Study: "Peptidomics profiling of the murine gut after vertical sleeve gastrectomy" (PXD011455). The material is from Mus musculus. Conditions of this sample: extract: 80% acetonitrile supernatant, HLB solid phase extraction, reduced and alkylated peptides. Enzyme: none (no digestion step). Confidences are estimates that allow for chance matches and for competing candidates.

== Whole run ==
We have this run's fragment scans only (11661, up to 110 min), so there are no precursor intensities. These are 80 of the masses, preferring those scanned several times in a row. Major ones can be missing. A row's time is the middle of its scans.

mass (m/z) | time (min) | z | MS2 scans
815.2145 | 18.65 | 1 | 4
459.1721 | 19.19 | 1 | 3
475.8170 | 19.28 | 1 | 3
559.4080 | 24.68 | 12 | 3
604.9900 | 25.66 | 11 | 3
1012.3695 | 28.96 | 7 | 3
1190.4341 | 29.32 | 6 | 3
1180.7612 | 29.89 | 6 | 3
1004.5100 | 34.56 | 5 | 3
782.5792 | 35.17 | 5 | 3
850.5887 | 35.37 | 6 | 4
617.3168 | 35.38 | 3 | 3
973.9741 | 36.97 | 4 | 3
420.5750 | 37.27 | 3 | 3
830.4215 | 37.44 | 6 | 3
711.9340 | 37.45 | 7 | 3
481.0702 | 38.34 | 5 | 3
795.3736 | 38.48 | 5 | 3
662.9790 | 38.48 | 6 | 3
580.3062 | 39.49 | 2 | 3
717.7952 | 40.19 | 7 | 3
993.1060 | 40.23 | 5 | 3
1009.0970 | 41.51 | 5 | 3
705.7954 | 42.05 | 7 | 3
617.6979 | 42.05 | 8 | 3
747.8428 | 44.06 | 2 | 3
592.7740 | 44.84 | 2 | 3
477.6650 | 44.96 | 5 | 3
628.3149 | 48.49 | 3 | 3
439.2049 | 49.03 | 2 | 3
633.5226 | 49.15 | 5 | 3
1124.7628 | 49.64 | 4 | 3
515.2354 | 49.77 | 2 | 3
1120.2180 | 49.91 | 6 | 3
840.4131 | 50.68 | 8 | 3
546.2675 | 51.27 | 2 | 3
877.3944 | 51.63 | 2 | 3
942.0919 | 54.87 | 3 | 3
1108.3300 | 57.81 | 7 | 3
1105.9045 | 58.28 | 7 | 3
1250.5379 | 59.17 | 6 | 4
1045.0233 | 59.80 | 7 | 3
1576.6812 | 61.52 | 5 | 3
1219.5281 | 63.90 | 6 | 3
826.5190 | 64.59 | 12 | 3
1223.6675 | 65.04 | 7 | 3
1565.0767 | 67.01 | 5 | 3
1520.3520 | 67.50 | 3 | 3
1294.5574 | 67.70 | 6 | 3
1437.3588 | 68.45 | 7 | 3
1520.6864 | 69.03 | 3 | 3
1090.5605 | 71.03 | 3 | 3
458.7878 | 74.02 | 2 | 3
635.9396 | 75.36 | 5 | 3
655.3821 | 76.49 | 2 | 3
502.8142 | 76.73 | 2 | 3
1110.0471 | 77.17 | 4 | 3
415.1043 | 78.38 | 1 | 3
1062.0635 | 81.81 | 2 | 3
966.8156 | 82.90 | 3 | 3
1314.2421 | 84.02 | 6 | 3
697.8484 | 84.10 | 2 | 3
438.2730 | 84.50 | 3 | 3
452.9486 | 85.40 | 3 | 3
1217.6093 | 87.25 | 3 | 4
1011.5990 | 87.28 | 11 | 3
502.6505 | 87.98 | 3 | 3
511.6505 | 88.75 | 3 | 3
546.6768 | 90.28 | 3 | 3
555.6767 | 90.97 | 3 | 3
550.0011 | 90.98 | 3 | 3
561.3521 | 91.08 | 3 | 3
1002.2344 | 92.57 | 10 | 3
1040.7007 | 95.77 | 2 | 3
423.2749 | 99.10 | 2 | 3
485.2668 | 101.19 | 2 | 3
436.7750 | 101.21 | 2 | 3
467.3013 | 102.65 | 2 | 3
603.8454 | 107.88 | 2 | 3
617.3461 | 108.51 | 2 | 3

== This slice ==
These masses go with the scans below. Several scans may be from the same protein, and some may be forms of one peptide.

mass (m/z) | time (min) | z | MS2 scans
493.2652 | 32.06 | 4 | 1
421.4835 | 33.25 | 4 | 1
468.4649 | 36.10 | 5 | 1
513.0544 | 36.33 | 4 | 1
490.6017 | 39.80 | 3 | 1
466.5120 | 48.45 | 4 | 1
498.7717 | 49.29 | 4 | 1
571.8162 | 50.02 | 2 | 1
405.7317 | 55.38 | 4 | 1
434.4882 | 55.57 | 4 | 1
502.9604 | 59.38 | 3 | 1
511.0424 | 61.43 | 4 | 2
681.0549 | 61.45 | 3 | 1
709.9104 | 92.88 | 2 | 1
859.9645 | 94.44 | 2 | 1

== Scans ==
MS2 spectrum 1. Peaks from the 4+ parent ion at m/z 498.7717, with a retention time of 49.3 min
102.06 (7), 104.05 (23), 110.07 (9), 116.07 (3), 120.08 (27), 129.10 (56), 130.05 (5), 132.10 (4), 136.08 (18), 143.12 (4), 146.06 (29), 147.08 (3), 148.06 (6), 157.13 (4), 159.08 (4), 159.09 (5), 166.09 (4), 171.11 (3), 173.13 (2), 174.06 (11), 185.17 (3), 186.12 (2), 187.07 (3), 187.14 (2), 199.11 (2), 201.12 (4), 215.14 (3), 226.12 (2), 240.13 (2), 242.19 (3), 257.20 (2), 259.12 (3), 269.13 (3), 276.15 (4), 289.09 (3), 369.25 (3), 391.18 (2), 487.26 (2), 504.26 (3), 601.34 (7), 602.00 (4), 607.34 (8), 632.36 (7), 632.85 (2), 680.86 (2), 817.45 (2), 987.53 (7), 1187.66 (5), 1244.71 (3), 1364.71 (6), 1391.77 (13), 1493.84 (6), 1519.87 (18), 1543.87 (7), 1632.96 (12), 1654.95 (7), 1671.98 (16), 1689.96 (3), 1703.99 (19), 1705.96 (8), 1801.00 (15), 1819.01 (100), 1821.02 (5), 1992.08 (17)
Leading candidate: (ac)-MDAIKKKMQMLKLDKE
Assignment confidence: 99%
Source protein: Tropomyosin beta chain (Tpm2, P58774) (or a close relative)
Ion assignments:
102.06	imm(E)
104.05	imm(M)
130.05	y1-H2O
146.06	a1
148.06	y1
159.08	internal DA-CO
174.06	b1
187.07	internal DA
242.19	internal IK
257.20	internal KK
276.15	y2
289.09	b2
391.18	y3
504.26	y4
632.36	y5
680.86	b11^2
987.53	y8-NH3
1391.77	y11
1519.87	y12
1632.96	y13
1703.99	y14
1801.00	y15-H2O
1819.01	y15

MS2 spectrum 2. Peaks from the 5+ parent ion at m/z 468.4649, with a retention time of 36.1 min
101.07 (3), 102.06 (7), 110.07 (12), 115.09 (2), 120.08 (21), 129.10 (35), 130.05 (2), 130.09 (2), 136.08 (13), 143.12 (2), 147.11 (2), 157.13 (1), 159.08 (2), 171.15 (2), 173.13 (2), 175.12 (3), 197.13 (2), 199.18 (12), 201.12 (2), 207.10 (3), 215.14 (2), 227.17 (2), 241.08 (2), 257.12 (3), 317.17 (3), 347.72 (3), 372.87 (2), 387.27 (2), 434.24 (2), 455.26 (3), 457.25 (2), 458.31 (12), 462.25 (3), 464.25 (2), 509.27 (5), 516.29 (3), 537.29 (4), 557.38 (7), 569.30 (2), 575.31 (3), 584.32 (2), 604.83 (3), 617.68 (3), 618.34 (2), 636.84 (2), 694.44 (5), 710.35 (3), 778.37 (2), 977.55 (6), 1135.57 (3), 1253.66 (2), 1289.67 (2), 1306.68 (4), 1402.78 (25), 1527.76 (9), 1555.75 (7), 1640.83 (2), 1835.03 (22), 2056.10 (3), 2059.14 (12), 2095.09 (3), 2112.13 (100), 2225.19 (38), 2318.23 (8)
Leading candidate: IIGGFKC(cam)KKNSQPWHVAVLR
Assignment confidence: 99%
Source protein: Kallikrein 1-related peptidase b27 (Klk1b27, Q9JM71)
Ion assignments:
110.07	imm(H)
120.08	imm(F)
175.12	y1
199.18	a2
227.17	b2
347.72	y6^2
387.27	y3
458.31	y4
557.38	y5
617.68	y15^3
694.44	y6
977.55	y8
1289.67	y11-NH3
1306.68	y11
2095.09	y18-NH3
2112.13	y18
2225.19	y19

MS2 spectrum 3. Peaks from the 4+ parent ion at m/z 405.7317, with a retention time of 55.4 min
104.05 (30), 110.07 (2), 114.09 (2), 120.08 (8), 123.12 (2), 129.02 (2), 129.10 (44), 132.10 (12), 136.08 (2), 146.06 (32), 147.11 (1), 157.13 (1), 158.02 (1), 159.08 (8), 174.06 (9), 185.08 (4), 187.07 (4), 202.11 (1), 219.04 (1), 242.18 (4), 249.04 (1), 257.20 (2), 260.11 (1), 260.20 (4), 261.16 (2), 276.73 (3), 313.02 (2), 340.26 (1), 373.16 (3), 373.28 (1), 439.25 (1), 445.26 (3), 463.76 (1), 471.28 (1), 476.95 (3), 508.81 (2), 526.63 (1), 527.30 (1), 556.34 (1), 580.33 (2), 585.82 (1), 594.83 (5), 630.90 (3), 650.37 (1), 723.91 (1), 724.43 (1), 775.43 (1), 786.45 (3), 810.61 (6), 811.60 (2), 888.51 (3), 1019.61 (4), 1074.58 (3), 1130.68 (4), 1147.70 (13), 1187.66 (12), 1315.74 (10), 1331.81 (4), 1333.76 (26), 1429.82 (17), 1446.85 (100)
Compared with scan 1, this peptide measures about 372.16 Da lighter. Recurring here: scan 1's b1. Shifted by that mass: scan 1's y4 to 132.10 (y1 here), y5 to 260.20 (y2 here), y11 to 1019.61 (y8 here), y12 to 1147.70 (y9 here), y14 to 1331.81 (y11 here).
Leading candidate: (ac)-MDAIKKKMQMLKL
Assignment confidence: 99%
Source protein: Tropomyosin beta chain (Tpm2, P58774) (or a close relative)
Ion assignments:
104.05	imm(M)
114.09	y1-H2O
132.10	y1
146.06	a1
159.08	internal DA-CO
174.06	b1
187.07	internal DA
242.18	y2-H2O
257.20	internal KK
260.11	internal MQ
260.20	y2
373.28	y3
630.90	y10^2
1019.61	y8
1130.68	y9-NH3
1147.70	y9
1331.81	y11
1429.82	y12-NH3
1446.85	y12

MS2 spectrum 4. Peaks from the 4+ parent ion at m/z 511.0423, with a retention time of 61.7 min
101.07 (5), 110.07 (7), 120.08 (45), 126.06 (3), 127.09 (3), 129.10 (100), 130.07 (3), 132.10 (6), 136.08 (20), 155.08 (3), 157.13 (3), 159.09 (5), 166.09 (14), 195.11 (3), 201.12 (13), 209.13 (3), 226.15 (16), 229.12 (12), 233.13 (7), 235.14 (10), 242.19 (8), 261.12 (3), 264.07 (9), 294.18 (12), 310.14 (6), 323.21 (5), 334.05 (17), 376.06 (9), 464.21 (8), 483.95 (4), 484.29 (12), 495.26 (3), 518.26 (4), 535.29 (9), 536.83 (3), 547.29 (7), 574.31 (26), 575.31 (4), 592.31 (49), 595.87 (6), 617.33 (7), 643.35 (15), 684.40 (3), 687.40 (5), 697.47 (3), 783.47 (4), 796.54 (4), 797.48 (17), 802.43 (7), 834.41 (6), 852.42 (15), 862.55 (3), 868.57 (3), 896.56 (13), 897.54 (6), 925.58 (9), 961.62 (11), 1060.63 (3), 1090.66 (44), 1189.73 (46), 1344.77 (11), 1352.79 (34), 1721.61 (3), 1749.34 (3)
Leading candidate: KPPPDGPYVEVVRTVLKF
Assignment confidence: 99%
Source protein: Glutathione S-transferase A4 (Gsta4, P24472)
Ion assignments:
120.08	imm(F)
127.09	internal GP-CO
136.08	imm(Y)
155.08	internal GP
166.09	y1
195.11	internal PP
201.12	internal TV
209.13	b2-NH3
226.15	b2
229.12	internal VE
233.13	internal PY-CO
242.19	internal LK
261.12	internal PY
294.18	y2
310.14	internal PPD
323.21	b3
464.21	internal PPPDG
483.95	y12^3
484.29	internal EVVR
518.26	b5-NH3
535.29	b5
536.83	y9-H2O^2
592.31	b6
834.41	b8-H2O
852.42	b8
862.55	y7
961.62	y8
1090.66	y9
1189.73	y10
1352.79	y11

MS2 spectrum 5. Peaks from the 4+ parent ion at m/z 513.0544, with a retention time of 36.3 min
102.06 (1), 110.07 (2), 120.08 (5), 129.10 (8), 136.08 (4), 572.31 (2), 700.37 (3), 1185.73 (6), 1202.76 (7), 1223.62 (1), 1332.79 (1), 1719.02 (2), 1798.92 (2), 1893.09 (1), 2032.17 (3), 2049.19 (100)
Leading candidate: SSRAGLQFPVGRVHRLLR
Assignment confidence: 60%
Source protein: Histone H2A.J (H2aj, Q8R1M2) (or a close relative), if the peptide is right
Ion assignments:
110.07	imm(H)
120.08	imm(F)
572.31	b6
700.37	b7
1185.73	y10-NH3
1202.76	y10
1332.79	y11-NH3
1719.02	y15
2049.19	prec

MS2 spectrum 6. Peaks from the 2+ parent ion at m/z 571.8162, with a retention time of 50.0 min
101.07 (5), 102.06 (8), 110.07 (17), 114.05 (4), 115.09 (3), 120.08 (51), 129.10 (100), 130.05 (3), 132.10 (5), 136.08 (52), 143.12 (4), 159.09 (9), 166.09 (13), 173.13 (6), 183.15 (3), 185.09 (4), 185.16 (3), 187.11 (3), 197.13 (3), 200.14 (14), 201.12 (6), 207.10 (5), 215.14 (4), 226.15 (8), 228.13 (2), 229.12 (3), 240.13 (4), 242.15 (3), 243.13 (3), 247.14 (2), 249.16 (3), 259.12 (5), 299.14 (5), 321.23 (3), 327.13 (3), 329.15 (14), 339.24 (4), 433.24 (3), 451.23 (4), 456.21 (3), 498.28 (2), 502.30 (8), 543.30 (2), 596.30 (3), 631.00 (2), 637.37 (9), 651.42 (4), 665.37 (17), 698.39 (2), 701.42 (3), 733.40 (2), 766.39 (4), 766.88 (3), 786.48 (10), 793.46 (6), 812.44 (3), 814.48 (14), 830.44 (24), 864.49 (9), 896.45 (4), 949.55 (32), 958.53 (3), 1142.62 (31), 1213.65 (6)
Leading candidate: (ac)-AAKPKLYYF
Assignment confidence: 99%
Source protein: Glutathione S-transferase A4 (Gsta4, P24472)
Ion assignments:
114.05	b1
120.08	imm(F)
136.08	imm(Y)
166.09	y1
185.09	b2
329.15	y2
339.24	internal PKL
502.30	internal PKLY
651.42	b6
665.37	internal PKLYY
786.48	a7
814.48	b7
830.44	y6
958.53	y7
1142.62	prec

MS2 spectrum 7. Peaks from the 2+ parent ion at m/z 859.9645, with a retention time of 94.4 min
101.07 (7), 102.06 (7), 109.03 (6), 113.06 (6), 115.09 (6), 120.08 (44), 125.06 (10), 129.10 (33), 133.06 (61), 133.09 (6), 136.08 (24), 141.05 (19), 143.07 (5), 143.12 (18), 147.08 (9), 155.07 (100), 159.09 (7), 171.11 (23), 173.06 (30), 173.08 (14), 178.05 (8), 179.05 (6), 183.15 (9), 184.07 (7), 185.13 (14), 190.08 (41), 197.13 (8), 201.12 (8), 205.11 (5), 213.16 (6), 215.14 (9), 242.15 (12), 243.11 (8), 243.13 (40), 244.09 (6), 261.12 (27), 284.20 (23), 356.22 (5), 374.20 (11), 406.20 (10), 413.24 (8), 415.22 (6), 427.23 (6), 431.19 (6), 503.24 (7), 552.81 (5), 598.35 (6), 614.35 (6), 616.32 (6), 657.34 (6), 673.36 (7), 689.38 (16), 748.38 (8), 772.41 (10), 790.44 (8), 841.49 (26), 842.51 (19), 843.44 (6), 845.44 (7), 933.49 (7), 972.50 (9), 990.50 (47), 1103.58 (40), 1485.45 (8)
Leading candidate: AVLEYLTAEILELAGN
Assignment confidence: 99%
Source protein: Histone H2A.J (H2aj, Q8R1M2) (or a close relative)
Ion assignments:
102.06	imm(E)
133.06	y1
136.08	imm(Y)
143.12	a2
171.11	b2
173.06	y2-NH3
185.13	internal LA
190.08	y2
197.13	internal LT-H2O
213.16	internal VL
215.14	internal LT
242.15	internal LAG
243.11	y3-H2O
243.13	internal LE
244.09	y3-NH3
261.12	y3
284.20	b3
374.20	y4
406.20	internal LEY
413.24	b4
415.22	internal LTAE
503.24	y5
616.32	y6
689.38	b6
790.44	b7
972.50	b9-H2O
990.50	b9
1103.58	b10

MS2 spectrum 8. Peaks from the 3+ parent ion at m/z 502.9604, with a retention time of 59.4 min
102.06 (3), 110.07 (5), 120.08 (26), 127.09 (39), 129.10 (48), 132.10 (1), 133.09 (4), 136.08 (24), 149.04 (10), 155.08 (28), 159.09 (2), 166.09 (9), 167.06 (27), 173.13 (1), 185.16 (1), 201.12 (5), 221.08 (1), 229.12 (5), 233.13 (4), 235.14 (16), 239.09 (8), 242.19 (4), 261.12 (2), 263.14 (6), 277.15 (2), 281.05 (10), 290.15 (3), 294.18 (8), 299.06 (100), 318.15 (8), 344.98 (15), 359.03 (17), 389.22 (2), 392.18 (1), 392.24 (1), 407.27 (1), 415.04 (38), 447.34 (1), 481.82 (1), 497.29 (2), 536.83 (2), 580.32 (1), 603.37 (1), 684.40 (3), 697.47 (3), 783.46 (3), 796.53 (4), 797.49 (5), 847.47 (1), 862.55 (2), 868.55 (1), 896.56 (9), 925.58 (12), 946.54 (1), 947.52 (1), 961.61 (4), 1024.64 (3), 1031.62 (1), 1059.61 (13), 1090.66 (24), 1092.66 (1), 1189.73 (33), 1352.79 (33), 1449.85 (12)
Against scan 4, this peptide measures about 534.28 Da lighter. The peaks in common include that scan's y1, y2, y7, y8, y9, y10 and y11. Shifted by that mass: scan 4's b8 to 318.15 (b3 here).
Leading candidate: GPYVEVVRTVLKF
Assignment confidence: 99%
Source protein: Glutathione S-transferase A4 (Gsta4, P24472)
Ion assignments:
102.06	imm(E)
120.08	imm(F)
127.09	a2
136.08	imm(Y)
155.08	b2
166.09	y1
277.15	y2-NH3
290.15	a3
294.18	y2
318.15	b3
392.18	internal YVE
407.27	y3
497.29	prec-NH3^3
536.83	y9-H2O^2
862.55	y7
961.61	y8
1090.66	y9
1189.73	y10
1352.79	y11
1449.85	y12

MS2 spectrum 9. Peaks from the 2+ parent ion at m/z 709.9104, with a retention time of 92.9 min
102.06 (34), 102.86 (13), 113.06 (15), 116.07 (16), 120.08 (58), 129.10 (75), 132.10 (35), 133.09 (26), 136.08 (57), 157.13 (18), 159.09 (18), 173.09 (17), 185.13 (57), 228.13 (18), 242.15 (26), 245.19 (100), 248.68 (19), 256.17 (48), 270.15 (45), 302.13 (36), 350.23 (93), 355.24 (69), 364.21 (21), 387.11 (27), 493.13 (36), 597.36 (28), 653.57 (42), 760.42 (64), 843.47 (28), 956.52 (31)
Leading candidate: LAAVLEYLTAEIL
Assignment confidence: 99%
Source protein: Histone H2A.J (H2aj, Q8R1M2) (or a close relative)
Ion assignments:
102.06	imm(E)
132.10	y1
136.08	imm(Y)
157.13	a2
173.09	internal TA
185.13	b2
242.15	internal AAV
245.19	y2
256.17	b3
302.13	internal TAE
355.24	b4
597.36	b6

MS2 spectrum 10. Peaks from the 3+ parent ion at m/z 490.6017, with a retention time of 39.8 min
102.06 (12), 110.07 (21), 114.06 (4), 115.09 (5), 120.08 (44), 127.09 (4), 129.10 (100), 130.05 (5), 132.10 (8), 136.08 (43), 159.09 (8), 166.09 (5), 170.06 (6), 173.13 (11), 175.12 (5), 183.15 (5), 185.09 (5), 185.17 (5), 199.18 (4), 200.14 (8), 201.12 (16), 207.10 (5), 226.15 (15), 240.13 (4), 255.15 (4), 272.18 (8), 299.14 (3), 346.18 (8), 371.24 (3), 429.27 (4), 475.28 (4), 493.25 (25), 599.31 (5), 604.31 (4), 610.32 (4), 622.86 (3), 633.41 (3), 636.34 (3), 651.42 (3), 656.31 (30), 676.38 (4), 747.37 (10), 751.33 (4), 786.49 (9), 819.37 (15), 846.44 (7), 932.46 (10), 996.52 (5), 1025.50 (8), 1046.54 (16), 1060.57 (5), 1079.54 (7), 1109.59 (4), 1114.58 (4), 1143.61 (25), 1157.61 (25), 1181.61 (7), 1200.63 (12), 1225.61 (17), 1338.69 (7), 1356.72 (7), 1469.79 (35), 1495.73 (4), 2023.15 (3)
Against scan 6, this peptide measures about 327.17 Da heavier. Shared peaks include that scan's b1, b2 and b6. Moved by the same mass: that scan's y1 to 493.25 (y4 here), y2 to 656.31 (y5 here), y6 to 1157.61 (y9 here).
Leading candidate: (ac)-AAKPKLYYFNGR
Assignment confidence: 99%
Source protein: Glutathione S-transferase A4 (Gsta4, P24472)
Ion assignments:
114.06	b1
120.08	imm(F)
136.08	imm(Y)
175.12	y1
185.09	b2
346.18	y3
493.25	y4
633.41	b6-H2O
651.42	b6
656.31	y5
819.37	y6
932.46	y7
1157.61	y9
1469.79	prec

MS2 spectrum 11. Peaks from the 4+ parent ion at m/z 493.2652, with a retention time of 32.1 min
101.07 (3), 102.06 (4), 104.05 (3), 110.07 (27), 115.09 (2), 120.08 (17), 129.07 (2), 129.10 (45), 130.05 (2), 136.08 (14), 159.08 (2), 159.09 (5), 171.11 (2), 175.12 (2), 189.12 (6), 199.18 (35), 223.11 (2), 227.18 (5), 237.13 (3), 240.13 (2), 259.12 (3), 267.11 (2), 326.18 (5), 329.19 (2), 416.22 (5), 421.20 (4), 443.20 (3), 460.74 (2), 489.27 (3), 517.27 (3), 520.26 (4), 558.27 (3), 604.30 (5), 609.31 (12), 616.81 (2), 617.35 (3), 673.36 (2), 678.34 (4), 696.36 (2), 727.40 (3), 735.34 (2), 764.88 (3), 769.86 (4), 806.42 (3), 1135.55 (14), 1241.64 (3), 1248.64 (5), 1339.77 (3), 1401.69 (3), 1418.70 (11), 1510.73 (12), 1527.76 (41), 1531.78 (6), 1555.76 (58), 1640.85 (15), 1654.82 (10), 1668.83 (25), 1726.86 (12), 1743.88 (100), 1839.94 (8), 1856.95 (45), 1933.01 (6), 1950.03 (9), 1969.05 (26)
Compared with scan 2, this peptide measures about 368.26 Da lighter. Recurring here: scan 2's b2. Moved by the same mass: scan 2's y5 to 189.12 (y2 here), y6 to 326.18 (y3 here), y8 to 609.31 (y5 here), y18 to 1743.88 (y15 here), y19 to 1856.95 (y16 here).
Leading candidate: IIGGFKC(cam)KKNSQPWHVA
Assignment confidence: 90%
Source protein: Kallikrein 1-related peptidase b27 (Klk1b27, Q9JM71)
Ion assignments:
101.07	imm(Q)
110.07	imm(H)
120.08	imm(F)
159.09	imm(W)
171.11	y2-H2O
189.12	y2
199.18	a2
227.18	b2
237.13	internal HV
326.18	y3
421.20	internal PWH
520.26	internal PWHV
609.31	y5
1668.83	y14-H2O
1726.86	y15-NH3
1743.88	y15
1839.94	y16-NH3
1856.95	y16

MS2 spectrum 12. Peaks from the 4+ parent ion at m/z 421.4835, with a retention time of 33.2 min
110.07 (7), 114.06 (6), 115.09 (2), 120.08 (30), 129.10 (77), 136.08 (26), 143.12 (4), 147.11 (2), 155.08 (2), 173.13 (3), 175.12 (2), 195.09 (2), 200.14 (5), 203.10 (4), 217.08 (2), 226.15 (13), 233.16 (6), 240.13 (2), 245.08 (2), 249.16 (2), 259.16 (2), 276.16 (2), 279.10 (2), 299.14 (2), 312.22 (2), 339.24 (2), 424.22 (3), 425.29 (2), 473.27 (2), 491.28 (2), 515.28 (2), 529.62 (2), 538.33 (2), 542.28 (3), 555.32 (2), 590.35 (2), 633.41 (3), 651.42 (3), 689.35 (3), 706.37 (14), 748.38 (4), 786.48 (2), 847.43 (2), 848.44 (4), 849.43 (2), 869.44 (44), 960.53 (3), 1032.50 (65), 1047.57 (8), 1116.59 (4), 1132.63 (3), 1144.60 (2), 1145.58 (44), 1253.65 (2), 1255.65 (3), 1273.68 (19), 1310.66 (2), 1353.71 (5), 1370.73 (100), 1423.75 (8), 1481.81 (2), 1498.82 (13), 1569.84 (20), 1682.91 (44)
Against scan 10, this peptide measures about 213.12 Da heavier. Recurring here: scan 10's b1, b6 and y1. Moved by the same mass: scan 10's y4 to 706.37 (y6 here), y5 to 869.44 (y7 here), y6 to 1032.50 (y8 here), y7 to 1145.58 (y9 here), y9 to 1370.73 (y11 here).
Leading candidate: (ac)-AAKPKLYYFNGRGR
Assignment confidence: 99%
Source protein: Glutathione S-transferase A4 (Gsta4, P24472)
Ion assignments:
114.06	b1
120.08	imm(F)
136.08	imm(Y)
175.12	y1
200.14	internal AK
226.15	internal KP
339.24	internal PKL
425.29	internal AKPK
538.33	b5
542.28	y5-NH3
633.41	b6-H2O
651.42	b6
689.35	y6-NH3
706.37	y6
869.44	y7
1032.50	y8
1145.58	y9
1273.68	y10
1353.71	y11-NH3
1370.73	y11
1481.81	y12-NH3
1498.82	y12
1682.91	prec

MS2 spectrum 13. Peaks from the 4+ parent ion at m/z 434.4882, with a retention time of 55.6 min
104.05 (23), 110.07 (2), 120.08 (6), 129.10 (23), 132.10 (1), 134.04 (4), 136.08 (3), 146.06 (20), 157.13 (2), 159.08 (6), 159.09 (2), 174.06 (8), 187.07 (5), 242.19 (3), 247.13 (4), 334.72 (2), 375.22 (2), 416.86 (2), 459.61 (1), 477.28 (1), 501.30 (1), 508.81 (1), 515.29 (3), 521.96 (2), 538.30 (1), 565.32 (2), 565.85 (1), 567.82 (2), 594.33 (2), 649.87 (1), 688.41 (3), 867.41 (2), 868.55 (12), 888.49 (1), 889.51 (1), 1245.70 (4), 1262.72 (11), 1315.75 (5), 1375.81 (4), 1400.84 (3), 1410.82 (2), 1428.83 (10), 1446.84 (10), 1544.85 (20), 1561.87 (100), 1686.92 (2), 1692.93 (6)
Against scan 3, this peptide measures about 115.03 Da heavier. The peaks in common include scan 3's b1. Moved by the same mass, divided by the ion's charge: that scan's y1 to 247.13 (y2 here), y2 to 375.22 (y3 here), y9 to 1262.72 (y10 here), y10^2 to 688.41 (y11^2 here), y11 to 1446.84 (y12 here).
Leading candidate: (ac)-MDAIKKKMQMLKLD
Assignment confidence: 99%
Source protein: Tropomyosin beta chain (Tpm2, P58774) (or a close relative)
Ion assignments:
104.05	imm(M)
134.04	y1
146.06	a1
159.08	internal DA-CO
174.06	b1
187.07	internal DA
242.19	internal IK
247.13	y2
375.22	y3
567.82	y9^2
688.41	y11^2
1245.70	y10-NH3
1262.72	y10
1375.81	y11
1428.83	y12-H2O
1446.84	y12
1544.85	y13-NH3
1561.87	y13

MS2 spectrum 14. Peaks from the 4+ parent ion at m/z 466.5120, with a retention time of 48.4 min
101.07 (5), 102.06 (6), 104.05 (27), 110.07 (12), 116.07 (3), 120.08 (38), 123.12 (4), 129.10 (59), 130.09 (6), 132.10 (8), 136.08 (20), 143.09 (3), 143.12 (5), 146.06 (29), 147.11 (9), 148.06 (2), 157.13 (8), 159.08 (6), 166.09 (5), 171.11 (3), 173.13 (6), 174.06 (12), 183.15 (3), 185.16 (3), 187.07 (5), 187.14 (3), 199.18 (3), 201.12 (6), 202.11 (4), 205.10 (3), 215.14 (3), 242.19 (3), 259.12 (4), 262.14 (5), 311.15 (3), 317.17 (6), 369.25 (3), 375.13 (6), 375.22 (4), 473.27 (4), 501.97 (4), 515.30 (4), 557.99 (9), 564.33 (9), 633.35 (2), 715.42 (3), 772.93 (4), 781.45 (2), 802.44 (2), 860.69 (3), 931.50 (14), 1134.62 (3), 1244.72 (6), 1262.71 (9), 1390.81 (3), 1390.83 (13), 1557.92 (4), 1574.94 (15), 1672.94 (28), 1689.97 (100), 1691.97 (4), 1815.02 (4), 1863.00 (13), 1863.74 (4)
Relative to scan 13, the neutral mass is about 128.10 Da heavier. Shared peaks include that scan's b1. Moved by the same mass: scan 13's y1 to 262.14 (y2 here), y2 to 375.22 (y3 here), y10 to 1390.83 (y11 here), y12 to 1574.94 (y13 here), y13 to 1689.97 (y14 here).
Leading candidate: (ac)-MDAIKKKMQMLKLDK
Assignment confidence: 99%
Source protein: Tropomyosin beta chain (Tpm2, P58774) (or a close relative)
Ion assignments:
101.07	imm(Q)
104.05	imm(M)
129.10	y1-H2O
130.09	y1-NH3
146.06	a1
147.11	y1
159.08	internal DA-CO
174.06	b1
187.07	internal DA
242.19	internal IK
262.14	y2
375.22	y3
501.97	y12^3
1134.62	y9
1244.72	y10-H2O
1262.71	y10
1390.83	y11
1557.92	y13-NH3
1574.94	y13
1672.94	y14-NH3
1689.97	y14

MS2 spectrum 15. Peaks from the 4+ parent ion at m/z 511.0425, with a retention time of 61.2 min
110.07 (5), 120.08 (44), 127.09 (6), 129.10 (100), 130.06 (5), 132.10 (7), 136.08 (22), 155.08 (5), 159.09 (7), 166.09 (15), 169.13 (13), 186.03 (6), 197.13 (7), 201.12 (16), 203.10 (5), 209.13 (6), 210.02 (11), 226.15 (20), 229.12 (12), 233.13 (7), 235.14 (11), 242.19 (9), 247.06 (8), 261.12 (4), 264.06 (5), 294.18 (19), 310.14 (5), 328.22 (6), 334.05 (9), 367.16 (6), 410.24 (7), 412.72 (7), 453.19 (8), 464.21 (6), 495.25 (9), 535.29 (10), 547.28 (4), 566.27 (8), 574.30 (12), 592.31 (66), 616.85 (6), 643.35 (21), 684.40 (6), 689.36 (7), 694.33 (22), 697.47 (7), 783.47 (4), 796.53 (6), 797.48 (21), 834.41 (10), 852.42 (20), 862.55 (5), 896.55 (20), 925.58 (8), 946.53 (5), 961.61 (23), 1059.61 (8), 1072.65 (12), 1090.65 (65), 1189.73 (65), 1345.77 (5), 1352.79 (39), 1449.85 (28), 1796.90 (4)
Same precursor as scan 4. The peaks in common include that scan's b8, y1, y2, y7, y8, y9, y10 and y11.
Leading candidate: KPPPDGPYVEVVRTVLKF
Assignment confidence: 99%
Source protein: Glutathione S-transferase A4 (Gsta4, P24472)
Ion assignments:
120.08	imm(F)
127.09	internal GP-CO
136.08	imm(Y)
155.08	internal GP
166.09	y1
201.12	internal TV
209.13	b2-NH3
226.15	b2
229.12	internal VE
233.13	internal PY-CO
242.19	internal LK
261.12	internal PY
294.18	y2
310.14	internal PPD
367.16	internal PPDG
464.21	internal PPPDG
535.29	b5
574.30	b6-H2O
592.31	b6
689.36	b7
834.41	b8-H2O
852.42	b8
862.55	y7
961.61	y8
1072.65	y9-H2O
1090.65	y9
1189.73	y10
1352.79	y11
1449.85	y12

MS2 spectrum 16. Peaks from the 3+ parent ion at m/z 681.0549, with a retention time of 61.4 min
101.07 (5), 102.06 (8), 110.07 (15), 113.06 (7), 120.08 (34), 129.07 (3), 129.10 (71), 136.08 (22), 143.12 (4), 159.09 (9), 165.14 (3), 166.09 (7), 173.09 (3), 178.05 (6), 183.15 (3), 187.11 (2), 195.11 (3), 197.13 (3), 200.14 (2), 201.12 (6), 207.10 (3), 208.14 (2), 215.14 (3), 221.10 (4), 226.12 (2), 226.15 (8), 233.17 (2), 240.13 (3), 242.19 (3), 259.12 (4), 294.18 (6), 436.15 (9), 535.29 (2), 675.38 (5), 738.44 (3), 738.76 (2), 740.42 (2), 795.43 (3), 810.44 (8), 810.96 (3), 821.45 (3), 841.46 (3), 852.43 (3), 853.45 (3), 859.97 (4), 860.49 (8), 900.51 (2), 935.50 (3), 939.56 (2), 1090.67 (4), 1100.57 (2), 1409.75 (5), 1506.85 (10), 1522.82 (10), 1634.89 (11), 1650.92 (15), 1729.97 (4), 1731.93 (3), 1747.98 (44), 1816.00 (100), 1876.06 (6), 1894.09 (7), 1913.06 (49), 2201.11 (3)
Same neutral mass as scan 15, in a different charge state and at about the same time. The peaks in common include scan 15's b2, b5, b8, y1, y2 and y9.
Leading candidate: KPPPDGPYVEVVRTVLKF
Assignment confidence: 99%
Source protein: Glutathione S-transferase A4 (Gsta4, P24472)
Ion assignments:
102.06	imm(E)
120.08	imm(F)
136.08	imm(Y)
166.09	y1
195.11	internal PP
201.12	internal TV
208.14	b2-H2O
226.15	b2
242.19	internal LK
294.18	y2
535.29	b5
675.38	prec-NH3^3
852.43	b8
859.97	y15^2
1090.67	y9
1506.85	y13
1634.89	b15
1729.97	b16-H2O
1747.98	b16
1816.00	y16
1876.06	b17
1913.06	y17

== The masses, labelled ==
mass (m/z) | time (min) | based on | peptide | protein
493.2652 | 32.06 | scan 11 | IIGGFKC(cam)KKNSQPWHVA | Klk1b27
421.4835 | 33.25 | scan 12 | (ac)-AAKPKLYYFNGRGR | Gsta4
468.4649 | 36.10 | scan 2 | IIGGFKC(cam)KKNSQPWHVAVLR | Klk1b27
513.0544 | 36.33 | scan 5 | SSRAGLQFPVGRVHRLLR (uncertain) | H2aj (or a close relative), if the peptide is right
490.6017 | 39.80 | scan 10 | (ac)-AAKPKLYYFNGR | Gsta4
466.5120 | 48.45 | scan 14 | (ac)-MDAIKKKMQMLKLDK | Tpm2 (or a close relative)
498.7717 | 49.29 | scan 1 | (ac)-MDAIKKKMQMLKLDKE | Tpm2 (or a close relative)
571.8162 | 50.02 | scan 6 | (ac)-AAKPKLYYF | Gsta4
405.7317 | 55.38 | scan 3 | (ac)-MDAIKKKMQMLKL | Tpm2 (or a close relative)
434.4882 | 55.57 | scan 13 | (ac)-MDAIKKKMQMLKLD | Tpm2 (or a close relative)
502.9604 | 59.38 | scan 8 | GPYVEVVRTVLKF | Gsta4
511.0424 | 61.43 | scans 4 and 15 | KPPPDGPYVEVVRTVLKF | Gsta4
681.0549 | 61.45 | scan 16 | KPPPDGPYVEVVRTVLKF | Gsta4
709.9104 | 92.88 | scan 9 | LAAVLEYLTAEIL | H2aj (or a close relative)
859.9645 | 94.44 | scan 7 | AVLEYLTAEILELAGN | H2aj (or a close relative)

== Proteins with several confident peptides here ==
- Scans 1, 3, 13 and 14: 4 peptides of Tropomyosin beta chain (Tpm2, P58774). These scans cover residues 1-16 of its 284 residues. Each could also come from a close relative.
- Scans 2 and 11: 2 peptides of Kallikrein 1-related peptidase b27 (Klk1b27, Q9JM71). These scans cover residues 25-44 of its 263 residues.
- Scans 4, 6, 8, 10, 12, 15 and 16: 5 peptides of Glutathione S-transferase A4 (Gsta4, P24472). These scans cover residues 2-15 and 205-222 of its 222 residues.
- Scans 7 and 9: 2 peptides of Histone H2A.J (H2aj, Q8R1M2). These scans cover residues 52-69 of its 129 residues. Each could also come from a close relative. Scan 5 may belong here too.